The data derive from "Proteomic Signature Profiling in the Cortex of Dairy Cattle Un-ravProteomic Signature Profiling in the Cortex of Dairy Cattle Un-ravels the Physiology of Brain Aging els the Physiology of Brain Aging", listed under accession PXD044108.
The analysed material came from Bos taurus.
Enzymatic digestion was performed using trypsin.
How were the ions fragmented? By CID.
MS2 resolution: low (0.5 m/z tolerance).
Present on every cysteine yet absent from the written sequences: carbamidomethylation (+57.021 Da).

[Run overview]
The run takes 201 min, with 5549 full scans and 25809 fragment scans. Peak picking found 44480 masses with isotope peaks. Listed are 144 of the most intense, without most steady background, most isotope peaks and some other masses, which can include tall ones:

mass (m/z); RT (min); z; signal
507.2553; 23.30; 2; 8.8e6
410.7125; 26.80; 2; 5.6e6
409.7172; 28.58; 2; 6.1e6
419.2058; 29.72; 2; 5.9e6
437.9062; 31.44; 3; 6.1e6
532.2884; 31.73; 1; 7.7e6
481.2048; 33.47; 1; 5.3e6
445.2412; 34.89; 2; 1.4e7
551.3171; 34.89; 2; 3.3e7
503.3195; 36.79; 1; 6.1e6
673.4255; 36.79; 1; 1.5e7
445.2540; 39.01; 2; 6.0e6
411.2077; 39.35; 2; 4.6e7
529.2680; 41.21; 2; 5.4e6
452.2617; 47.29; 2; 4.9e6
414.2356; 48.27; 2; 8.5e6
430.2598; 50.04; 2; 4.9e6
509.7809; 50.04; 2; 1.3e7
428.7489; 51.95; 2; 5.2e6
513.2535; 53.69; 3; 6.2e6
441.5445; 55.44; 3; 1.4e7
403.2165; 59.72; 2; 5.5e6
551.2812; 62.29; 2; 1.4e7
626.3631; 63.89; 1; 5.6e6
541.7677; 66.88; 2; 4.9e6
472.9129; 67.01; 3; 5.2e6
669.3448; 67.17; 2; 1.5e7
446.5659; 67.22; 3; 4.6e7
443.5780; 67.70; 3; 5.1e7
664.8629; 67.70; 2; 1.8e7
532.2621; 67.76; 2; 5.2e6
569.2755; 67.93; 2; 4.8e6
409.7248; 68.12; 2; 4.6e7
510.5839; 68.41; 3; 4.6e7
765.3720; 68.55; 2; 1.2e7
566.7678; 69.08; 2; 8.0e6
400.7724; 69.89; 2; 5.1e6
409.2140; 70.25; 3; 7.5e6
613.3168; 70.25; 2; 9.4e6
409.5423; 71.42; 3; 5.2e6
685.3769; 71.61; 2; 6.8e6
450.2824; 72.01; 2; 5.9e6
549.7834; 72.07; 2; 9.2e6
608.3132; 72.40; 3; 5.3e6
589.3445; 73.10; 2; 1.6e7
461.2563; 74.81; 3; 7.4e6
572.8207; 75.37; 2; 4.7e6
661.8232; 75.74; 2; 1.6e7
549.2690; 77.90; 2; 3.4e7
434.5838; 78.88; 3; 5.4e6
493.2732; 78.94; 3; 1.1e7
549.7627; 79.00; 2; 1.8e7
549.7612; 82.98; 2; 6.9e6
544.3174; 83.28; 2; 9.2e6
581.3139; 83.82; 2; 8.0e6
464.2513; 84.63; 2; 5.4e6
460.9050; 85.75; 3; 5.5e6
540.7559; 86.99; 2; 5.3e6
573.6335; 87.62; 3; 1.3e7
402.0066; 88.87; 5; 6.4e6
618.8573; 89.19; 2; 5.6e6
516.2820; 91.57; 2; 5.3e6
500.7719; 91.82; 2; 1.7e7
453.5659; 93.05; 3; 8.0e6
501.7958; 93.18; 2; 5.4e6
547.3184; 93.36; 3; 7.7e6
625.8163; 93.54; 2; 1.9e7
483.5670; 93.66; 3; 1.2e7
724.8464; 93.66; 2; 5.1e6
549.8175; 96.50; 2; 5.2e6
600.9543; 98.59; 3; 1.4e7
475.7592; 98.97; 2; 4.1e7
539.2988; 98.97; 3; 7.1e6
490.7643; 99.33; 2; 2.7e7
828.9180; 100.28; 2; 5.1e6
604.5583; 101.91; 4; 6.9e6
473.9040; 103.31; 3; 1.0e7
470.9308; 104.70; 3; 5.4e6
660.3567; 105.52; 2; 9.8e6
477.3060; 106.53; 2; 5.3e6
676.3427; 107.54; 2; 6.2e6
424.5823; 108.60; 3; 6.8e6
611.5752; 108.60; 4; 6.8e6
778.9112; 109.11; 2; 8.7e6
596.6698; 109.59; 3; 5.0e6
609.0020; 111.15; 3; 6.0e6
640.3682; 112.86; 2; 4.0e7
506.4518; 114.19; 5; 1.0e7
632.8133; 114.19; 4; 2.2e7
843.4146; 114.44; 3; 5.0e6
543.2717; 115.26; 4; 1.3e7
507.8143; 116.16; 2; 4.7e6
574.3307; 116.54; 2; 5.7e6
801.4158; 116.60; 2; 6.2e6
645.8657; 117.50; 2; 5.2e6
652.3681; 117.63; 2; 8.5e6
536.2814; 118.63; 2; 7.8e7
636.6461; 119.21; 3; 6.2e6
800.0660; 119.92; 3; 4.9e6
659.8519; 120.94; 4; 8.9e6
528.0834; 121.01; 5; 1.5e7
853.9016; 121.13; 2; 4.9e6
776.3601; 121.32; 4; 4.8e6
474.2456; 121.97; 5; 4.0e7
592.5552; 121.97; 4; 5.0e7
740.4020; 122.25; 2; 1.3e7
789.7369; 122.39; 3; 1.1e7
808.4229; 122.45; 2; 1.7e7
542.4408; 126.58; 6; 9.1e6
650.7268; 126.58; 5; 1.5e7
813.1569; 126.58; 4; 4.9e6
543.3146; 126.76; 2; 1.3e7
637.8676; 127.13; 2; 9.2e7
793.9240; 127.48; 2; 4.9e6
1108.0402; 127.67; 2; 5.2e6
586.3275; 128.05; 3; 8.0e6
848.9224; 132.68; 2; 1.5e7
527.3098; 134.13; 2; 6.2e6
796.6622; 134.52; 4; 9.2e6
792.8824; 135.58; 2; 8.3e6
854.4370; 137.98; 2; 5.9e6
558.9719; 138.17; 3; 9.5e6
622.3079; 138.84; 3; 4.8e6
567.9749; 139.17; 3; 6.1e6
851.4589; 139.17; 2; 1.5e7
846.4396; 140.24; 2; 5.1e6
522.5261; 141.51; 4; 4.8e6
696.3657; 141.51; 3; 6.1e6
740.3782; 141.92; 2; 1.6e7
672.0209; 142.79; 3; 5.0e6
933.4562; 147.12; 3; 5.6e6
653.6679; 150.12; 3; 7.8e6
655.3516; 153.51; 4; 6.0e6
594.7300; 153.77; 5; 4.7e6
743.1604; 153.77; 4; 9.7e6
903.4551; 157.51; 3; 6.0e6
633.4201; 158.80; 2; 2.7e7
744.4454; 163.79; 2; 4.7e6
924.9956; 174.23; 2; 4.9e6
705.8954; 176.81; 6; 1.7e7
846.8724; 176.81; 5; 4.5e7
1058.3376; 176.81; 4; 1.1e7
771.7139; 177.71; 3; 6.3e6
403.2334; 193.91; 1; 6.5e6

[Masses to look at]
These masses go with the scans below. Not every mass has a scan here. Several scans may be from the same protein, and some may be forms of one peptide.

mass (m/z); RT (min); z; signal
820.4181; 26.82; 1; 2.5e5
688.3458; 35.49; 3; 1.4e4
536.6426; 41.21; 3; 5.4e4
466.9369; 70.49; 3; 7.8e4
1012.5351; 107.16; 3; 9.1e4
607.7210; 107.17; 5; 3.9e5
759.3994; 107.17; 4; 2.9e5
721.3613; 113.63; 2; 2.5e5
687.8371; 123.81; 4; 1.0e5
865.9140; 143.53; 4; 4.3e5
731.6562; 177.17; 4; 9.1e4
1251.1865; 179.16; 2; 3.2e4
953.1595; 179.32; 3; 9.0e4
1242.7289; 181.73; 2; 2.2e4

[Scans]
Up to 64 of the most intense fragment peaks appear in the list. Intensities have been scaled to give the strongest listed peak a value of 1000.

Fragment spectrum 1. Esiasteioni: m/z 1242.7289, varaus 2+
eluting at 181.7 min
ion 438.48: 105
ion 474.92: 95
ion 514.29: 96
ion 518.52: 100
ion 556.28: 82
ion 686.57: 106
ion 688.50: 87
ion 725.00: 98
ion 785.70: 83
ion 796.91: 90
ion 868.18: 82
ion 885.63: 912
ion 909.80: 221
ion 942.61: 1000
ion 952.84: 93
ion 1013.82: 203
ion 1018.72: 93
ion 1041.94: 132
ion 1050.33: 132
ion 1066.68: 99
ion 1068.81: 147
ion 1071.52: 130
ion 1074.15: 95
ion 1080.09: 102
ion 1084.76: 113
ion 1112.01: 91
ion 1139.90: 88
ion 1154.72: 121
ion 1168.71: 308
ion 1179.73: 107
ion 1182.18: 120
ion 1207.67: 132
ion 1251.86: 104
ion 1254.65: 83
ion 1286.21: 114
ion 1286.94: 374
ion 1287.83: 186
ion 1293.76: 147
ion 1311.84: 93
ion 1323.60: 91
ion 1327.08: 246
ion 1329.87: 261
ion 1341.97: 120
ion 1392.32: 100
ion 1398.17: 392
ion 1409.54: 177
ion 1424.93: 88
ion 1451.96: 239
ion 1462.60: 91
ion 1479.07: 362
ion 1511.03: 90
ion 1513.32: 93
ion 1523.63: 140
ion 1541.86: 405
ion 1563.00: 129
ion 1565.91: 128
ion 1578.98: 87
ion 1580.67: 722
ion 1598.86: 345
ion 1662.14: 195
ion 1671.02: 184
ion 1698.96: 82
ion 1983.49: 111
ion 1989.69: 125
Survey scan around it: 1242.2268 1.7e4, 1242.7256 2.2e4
Peak annotations: 885.63: y9; 942.61: y10; 1041.94: y11; 1154.72: y12; 1327.08: y14; 1398.17: y15; 1511.03: y16; 1329.87: b15; 1541.86: b17; 1598.86: b18; 1068.81: b12-H2O; 1311.84: b15-H2O; 1424.93: b16-H2O
Putative IDs:
  TVSQAAALGSSIATALVGGLITGAILK as its M+1 isotope (90%)

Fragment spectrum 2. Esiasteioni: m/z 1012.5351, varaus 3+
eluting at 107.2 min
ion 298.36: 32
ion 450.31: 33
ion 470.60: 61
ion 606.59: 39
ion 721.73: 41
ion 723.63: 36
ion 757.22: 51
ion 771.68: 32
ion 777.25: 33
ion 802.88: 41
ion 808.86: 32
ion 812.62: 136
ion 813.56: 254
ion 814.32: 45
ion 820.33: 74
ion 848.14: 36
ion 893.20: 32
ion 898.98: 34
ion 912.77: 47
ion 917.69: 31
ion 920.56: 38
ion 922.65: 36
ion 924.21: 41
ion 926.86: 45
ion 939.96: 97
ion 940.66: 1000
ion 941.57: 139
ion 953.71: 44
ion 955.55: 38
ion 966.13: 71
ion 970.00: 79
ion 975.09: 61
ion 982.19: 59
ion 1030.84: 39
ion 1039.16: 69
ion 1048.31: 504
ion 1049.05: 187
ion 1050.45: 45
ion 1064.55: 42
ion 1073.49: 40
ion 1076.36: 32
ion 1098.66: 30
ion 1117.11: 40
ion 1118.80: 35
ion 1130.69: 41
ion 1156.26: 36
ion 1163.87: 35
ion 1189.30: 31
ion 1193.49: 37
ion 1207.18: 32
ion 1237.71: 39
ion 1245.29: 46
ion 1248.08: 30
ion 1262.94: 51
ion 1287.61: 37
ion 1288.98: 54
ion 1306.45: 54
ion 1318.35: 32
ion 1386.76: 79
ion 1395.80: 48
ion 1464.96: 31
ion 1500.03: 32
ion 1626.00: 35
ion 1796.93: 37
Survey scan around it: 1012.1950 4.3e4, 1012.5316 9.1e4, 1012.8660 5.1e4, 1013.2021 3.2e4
Peak annotations: 940.66: y7; 1050.45: y18^2; 1163.87: y20^2; 1626.00: b15; 813.56: b15^2; 1048.31: b20^2; 1287.61: b24^2; 941.57: y7+i
Putative IDs:
  IPAQSVILLHACAHNPTGVDPRPEQWK as its M+1 isotope (75%)

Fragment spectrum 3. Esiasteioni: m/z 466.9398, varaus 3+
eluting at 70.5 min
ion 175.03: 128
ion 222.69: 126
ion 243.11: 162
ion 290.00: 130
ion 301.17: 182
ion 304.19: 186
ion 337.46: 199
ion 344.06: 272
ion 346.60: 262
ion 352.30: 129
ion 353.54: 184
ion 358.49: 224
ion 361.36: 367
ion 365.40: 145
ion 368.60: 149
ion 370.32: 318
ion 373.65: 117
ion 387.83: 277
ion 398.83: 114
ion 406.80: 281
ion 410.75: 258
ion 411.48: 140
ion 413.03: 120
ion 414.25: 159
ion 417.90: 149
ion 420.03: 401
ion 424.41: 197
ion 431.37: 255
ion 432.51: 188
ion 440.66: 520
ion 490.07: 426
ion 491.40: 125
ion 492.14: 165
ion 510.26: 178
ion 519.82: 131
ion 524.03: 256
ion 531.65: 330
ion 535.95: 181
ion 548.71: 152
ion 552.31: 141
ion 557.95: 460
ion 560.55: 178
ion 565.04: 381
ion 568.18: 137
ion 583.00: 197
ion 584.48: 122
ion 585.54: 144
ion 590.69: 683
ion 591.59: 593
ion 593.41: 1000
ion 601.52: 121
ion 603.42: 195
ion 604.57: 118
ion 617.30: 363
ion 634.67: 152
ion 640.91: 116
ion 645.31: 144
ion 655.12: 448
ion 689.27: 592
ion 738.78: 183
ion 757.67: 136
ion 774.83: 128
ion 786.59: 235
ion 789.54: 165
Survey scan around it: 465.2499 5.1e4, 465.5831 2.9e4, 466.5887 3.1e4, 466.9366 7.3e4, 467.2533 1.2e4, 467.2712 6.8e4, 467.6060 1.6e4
Peak annotations: 175.03: y1; 593.41: y11^2; 301.17: b3; 414.25: b8^2; 584.48: b11^2 or y11-H2O^2
Putative IDs:
  RGSSRPVSALRGR (95%)

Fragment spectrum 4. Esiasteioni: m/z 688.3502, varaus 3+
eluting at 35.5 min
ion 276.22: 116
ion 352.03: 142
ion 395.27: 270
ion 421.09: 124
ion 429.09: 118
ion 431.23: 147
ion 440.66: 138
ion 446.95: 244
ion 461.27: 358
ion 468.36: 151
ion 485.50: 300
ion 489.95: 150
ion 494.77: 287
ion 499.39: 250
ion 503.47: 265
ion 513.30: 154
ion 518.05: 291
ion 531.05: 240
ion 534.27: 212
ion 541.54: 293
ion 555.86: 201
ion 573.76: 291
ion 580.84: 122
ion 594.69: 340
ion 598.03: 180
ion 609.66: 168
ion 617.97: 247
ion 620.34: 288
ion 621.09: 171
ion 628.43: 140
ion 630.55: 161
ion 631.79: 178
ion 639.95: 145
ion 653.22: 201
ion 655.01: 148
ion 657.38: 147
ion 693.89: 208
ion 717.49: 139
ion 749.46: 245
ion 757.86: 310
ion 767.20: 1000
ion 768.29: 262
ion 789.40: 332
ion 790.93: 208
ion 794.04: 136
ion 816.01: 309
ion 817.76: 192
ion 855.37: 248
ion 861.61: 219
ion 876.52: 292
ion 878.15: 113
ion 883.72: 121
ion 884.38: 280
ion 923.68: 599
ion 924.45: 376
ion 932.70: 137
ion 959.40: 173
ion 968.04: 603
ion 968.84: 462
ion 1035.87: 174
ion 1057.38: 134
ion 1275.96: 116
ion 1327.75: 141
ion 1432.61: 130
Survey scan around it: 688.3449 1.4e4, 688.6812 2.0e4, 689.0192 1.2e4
Peak annotations: 789.40: y8; 395.27: y8^2; 876.52: y9; 518.05: y11^2; 767.20: y16^2; 817.76: y17^2; 932.70: y19^2; 968.04: y20^2; 628.43: b6; 594.69: b12^2; 1432.61: b15; 923.68: b19^2; 757.86: y16-H2O^2; 513.30: b5-H2O
Putative IDs:
  KAETTPSGQEGTSSAGKVEAK (99%)

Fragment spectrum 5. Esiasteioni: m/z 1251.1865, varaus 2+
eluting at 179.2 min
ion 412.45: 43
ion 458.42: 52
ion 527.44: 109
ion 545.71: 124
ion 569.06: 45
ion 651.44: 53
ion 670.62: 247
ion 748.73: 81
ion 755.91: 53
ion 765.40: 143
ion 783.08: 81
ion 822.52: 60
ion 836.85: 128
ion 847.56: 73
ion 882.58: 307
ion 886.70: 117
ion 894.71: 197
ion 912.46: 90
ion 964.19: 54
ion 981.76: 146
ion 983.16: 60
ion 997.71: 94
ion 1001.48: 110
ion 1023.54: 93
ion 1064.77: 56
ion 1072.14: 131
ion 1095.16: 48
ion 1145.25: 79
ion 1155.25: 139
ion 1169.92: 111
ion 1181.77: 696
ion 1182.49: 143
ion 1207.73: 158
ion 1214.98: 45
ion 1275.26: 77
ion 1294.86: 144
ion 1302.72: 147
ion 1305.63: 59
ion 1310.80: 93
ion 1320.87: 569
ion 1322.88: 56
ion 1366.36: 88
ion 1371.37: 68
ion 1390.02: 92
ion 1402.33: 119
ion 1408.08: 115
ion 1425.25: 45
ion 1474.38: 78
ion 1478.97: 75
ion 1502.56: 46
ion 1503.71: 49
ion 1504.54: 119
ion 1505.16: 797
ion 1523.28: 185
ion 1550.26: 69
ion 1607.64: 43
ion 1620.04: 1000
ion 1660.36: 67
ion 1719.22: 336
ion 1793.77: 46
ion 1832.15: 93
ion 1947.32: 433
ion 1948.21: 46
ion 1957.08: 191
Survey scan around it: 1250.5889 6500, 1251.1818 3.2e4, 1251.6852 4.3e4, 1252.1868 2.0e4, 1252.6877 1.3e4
Peak annotations: 458.42: y4; 545.71: y5; 894.71: y8; 981.76: y9; 1181.77: y11; 1294.86: y12; 1505.16: y14; 1620.04: y15; 1719.22: y16; 1832.15: y17; 1947.32: y18; 670.62: b7; 882.58: b9; 997.71: b10; 1207.73: b12; 1320.87: b13; 1957.08: b19; 527.44: a6 or y5-H2O; 1390.02: b14-H2O or y13-H2O; 1408.08: y13 or b14; 1948.21: y18+i
Putative IDs:
  N[Deamidated]GVAIVDIVDPLISLSGEYSIIGR (95%)

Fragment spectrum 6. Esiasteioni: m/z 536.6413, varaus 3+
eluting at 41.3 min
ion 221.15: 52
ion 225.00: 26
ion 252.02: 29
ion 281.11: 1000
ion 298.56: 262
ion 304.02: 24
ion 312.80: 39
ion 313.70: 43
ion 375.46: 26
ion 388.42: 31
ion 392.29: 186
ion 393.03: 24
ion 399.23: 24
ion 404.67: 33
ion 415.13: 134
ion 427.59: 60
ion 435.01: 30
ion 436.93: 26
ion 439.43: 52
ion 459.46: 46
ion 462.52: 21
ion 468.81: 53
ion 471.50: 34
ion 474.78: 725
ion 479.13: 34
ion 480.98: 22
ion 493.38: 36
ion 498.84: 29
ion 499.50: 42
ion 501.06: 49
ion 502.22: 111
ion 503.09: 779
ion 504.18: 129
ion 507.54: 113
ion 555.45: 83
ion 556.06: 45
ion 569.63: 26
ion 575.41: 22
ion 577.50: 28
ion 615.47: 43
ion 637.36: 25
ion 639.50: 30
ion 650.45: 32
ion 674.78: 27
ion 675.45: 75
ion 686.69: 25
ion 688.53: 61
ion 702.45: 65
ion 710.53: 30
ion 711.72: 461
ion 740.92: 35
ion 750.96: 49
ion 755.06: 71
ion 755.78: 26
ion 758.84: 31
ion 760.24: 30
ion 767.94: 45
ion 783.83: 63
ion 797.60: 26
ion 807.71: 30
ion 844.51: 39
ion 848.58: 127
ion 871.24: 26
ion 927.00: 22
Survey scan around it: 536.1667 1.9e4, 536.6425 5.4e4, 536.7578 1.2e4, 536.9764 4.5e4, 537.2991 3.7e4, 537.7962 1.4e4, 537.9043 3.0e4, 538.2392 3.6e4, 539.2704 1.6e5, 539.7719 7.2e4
Peak annotations: 615.47: y6; 392.29: y8^2; 555.45: y12^2; 711.72: y15^2; 474.78: y15^3; 298.56: b6^2
Putative IDs:
  VSPSKPASAPAVKPGSK (99%)

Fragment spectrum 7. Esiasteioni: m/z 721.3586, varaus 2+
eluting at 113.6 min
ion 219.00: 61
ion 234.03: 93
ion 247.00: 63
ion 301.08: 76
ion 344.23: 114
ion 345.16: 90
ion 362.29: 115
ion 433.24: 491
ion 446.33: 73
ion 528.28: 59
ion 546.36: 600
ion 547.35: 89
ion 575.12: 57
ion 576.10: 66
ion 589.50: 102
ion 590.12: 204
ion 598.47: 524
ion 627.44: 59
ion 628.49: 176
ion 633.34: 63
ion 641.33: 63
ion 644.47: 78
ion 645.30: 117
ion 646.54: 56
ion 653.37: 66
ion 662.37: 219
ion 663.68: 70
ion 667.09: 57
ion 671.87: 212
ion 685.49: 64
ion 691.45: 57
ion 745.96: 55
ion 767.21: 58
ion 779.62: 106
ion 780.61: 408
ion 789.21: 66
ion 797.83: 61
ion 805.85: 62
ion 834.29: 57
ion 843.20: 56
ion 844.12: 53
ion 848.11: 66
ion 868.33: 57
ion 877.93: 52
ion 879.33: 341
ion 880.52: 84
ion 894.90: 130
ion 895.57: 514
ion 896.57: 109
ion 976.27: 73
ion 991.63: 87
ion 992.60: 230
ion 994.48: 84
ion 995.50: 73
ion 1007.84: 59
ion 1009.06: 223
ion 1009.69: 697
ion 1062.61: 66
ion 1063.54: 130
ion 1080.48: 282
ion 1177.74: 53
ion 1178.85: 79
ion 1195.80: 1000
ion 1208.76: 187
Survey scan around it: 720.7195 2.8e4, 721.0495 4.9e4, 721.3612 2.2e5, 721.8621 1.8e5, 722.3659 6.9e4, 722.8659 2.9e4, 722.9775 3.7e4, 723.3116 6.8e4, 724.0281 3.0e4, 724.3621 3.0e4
Peak annotations: 234.03: y2; 362.29: y3; 546.36: y5; 780.61: y7; 895.57: y8; 1009.69: y9; 1195.80: y10; 598.47: y10^2; 671.87: y11^2; 662.37: b5; 1080.48: b9; 1208.76: b10; 344.23: y3-H2O; 691.45: y6-H2O; 1177.74: y10-H2O; 589.50: y10-H2O^2; 644.47: b5-H2O; 645.30: b5-NH3; 1062.61: b9-H2O; 1063.54: b9-NH3; 433.24: y4 or b3; 991.63: b8-H2O or y9-H2O; 992.60: b8-NH3 or y9-NH3
Putative IDs:
  VFWNDAYLAQSK (99%)

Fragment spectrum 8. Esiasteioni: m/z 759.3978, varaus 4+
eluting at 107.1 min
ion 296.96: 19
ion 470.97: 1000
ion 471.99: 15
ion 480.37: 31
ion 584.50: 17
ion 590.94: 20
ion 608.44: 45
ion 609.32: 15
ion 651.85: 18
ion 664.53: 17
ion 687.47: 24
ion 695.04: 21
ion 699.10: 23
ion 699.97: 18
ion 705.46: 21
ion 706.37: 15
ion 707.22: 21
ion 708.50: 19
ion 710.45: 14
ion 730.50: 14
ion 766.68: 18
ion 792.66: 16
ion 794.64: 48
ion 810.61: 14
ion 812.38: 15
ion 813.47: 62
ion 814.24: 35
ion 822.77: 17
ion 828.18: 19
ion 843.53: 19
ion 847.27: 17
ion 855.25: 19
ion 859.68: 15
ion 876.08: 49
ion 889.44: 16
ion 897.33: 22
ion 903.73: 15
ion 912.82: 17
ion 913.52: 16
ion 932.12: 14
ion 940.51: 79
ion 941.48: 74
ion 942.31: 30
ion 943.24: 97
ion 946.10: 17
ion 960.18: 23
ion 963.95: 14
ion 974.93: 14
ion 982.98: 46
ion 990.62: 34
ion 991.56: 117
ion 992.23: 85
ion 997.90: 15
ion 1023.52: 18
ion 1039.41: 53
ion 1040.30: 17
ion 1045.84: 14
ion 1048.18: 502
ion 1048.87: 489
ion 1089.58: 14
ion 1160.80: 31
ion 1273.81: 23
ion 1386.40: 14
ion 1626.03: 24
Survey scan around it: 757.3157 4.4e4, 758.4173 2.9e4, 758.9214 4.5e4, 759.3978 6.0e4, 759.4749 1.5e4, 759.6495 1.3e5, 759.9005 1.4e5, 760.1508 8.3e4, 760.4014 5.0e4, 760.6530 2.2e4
Peak annotations: 687.47: y5; 940.51: y7; 470.97: y7^2; 705.46: y12^2; 876.08: y23^3; 1626.03: b15; 813.47: b15^2; 990.62: b19^2; 1048.18: b20^2; 480.37: b5-NH3; 794.64: a8
Putative IDs:
  IPAQSVILLHACAHNPTGVDPRPEQWK (99%)

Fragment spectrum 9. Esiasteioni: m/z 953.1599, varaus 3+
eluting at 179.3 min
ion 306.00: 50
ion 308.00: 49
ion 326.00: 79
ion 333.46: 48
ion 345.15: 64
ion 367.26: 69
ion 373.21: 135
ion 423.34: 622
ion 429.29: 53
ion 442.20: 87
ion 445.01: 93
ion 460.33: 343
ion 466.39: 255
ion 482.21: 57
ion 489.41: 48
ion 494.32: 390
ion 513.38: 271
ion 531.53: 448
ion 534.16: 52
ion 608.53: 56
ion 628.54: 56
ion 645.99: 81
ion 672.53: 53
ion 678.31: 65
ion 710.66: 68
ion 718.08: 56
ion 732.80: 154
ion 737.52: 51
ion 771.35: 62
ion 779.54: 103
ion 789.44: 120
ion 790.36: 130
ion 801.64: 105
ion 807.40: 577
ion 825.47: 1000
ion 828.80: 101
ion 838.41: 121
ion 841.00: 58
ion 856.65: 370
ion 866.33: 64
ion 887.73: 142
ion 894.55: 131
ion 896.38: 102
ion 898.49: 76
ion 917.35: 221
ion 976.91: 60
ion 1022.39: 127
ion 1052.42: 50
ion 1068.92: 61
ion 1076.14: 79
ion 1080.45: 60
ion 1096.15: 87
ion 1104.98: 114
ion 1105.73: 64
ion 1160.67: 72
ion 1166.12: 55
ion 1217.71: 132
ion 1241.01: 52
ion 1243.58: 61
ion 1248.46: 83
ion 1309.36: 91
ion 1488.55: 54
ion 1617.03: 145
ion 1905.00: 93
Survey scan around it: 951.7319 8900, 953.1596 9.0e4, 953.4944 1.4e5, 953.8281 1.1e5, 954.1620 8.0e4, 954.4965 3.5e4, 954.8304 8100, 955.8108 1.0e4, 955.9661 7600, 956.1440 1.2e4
Peak annotations: 460.33: y4; 531.53: y5; 856.65: y8; 534.16: y10^2; 1104.98: b10; 1217.71: b11; 790.36: b14^2; 896.38: b16^2; 1905.00: b17; 1248.46: b23^2; 513.38: y5-H2O; 628.54: y6-H2O; 887.73: b16-H2O^2
Putative IDs:
  ETLVQSLEGFLDCSLVLPPLDAPSEK (90%)

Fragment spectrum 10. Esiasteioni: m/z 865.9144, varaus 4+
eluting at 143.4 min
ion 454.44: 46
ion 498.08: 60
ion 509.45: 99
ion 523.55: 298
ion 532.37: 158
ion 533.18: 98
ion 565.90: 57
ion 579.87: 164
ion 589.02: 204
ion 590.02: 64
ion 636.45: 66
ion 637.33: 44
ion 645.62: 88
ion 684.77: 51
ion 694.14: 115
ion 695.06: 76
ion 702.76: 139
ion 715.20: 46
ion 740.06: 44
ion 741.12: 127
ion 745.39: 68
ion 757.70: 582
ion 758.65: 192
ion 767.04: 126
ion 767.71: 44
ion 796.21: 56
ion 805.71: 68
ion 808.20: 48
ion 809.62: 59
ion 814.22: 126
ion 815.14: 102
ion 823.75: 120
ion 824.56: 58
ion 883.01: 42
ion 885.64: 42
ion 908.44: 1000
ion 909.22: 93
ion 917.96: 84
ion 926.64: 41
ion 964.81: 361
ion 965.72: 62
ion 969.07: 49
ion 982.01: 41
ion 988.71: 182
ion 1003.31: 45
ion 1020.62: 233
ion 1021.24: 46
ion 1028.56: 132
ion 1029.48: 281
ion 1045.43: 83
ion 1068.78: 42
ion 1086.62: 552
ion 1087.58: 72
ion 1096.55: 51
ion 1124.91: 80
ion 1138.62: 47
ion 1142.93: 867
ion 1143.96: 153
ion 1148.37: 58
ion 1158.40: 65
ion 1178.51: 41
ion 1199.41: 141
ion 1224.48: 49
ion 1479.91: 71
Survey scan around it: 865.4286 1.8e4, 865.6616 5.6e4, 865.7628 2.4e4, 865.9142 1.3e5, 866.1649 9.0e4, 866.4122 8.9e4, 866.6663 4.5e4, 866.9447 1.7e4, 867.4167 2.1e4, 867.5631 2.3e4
Peak annotations: 757.70: y6; 885.64: y7; 1479.91: y12; 964.81: y16^2; 1028.56: y17^2; 1142.93: y19^2; 1199.41: y20^2; 498.08: b5; 532.37: b9^2; 589.02: b10^2; 645.62: b11^2; 702.76: b12^2; 767.04: b13^2; 823.75: b14^2; 1138.62: y10-H2O; 1045.43: b9-H2O; 814.22: y13^2 or b14-H2O^2; 758.65: y6+i
Putative IDs:
  EGSSHNWQHIIDQIGMFCYTGLKPEQVER as its M+1 isotope (45%)
  EGSSHNWQHIIDQIGMFCYTGLKPEQ[Deamidated]VER (15%)
  EGSSHNWQHIIDQ[Deamidated]IGMFCYTGLKPEQVER (10%)

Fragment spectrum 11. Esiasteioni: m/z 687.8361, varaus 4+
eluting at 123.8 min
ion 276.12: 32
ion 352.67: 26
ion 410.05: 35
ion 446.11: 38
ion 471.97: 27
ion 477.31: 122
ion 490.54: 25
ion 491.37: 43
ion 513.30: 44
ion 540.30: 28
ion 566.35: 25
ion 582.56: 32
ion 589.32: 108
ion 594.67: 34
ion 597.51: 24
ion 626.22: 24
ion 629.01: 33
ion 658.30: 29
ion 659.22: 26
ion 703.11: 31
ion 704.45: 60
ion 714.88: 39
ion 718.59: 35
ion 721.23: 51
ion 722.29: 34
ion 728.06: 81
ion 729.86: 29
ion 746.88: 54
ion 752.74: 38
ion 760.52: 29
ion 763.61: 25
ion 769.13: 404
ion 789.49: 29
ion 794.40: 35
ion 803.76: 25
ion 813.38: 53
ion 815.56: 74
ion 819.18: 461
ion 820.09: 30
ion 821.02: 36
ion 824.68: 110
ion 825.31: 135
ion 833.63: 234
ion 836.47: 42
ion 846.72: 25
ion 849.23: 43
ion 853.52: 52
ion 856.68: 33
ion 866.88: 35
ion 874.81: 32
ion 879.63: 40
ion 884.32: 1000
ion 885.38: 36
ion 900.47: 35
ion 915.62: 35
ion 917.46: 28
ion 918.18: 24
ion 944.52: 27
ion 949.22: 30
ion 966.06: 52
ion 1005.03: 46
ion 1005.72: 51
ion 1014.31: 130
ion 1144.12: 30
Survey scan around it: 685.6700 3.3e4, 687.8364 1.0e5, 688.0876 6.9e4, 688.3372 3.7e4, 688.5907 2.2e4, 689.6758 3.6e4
Peak annotations: -
Putative IDs: no confident match

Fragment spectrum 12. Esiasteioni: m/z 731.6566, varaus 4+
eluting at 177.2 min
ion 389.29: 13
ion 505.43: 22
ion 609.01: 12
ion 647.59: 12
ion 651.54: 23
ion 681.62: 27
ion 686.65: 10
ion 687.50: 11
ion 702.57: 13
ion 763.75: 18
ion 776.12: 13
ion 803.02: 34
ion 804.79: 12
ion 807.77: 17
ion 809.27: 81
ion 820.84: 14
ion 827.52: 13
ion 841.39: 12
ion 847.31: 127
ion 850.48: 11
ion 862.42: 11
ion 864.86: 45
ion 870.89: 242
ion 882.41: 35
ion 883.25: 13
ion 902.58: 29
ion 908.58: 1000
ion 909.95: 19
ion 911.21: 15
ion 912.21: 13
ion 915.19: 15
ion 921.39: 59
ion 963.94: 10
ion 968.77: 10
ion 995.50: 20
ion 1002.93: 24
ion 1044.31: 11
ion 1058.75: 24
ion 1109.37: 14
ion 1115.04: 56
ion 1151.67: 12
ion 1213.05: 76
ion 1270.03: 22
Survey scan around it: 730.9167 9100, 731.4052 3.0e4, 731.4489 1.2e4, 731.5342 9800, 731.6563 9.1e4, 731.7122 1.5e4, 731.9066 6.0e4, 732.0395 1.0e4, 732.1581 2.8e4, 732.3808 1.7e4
Peak annotations: 505.43: y4; 882.41: y7; 995.50: y8; 651.54: y16^3; 1115.04: y18^2; 1213.05: y20^2; 809.27: y20^3; 1270.03: y21^2; 870.89: y22^3; 883.25: y7+i
Putative IDs:
  TVIANPVLYLNNHIHDILYTIVQMK as its M+1 isotope (35%)
  TVIANPVLYLN[Deamidated]NHIHDILYTIVQMK (20%)
  TVIANPVLYLNN[Deamidated]HIHDILYTIVQMK (20%)

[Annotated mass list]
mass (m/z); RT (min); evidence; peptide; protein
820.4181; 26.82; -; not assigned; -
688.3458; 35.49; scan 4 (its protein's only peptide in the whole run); KAETTPSGQEGTSSAGKVEAK; GPRIN1 (rests on one peptide)
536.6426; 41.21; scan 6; VSPSKPASAPAVKPGSK; MAP4
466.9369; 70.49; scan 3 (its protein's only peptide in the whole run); RGSSRPVSALRGR; CCDC125 (rests on one peptide)
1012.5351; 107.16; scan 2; IPAQSVILLHACAHNPTGVDPRPEQWK as its M+1 isotope (uncertain); GOT2, if the peptide is right
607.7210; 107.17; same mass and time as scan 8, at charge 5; IPAQSVILLHACAHNPTGVDPRPEQWK; GOT2
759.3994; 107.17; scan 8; IPAQSVILLHACAHNPTGVDPRPEQWK; GOT2
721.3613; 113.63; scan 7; VFWNDAYLAQSK; SLC4A1
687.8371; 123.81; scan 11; not assigned; -
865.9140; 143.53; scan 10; EGSSHNWQHIIDQIGMFCYTGLKPEQVER as its M+1 isotope (only a guess); GOT2, if the peptide is right
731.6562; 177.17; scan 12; TVIANPVLYLNNHIHDILYTIVQMK as its M+1 isotope (only a guess); DMXL2, if the peptide is right
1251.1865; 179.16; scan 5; N[Deamidated]GVAIVDIVDPLISLSGEYSIIGR; SOD1
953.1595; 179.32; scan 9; ETLVQSLEGFLDCSLVLPPLDAPSEK; SLC4A1
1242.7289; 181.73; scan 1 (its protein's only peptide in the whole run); TVSQAAALGSSIATALVGGLITGAILK as its M+1 isotope; RHAG (rests on one peptide)

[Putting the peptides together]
- Scans 7 and 9: 2 peptides of Anion exchange protein (SLC4A1, Q9XSW5). These scans cover residues 307-344 of its 930 residues.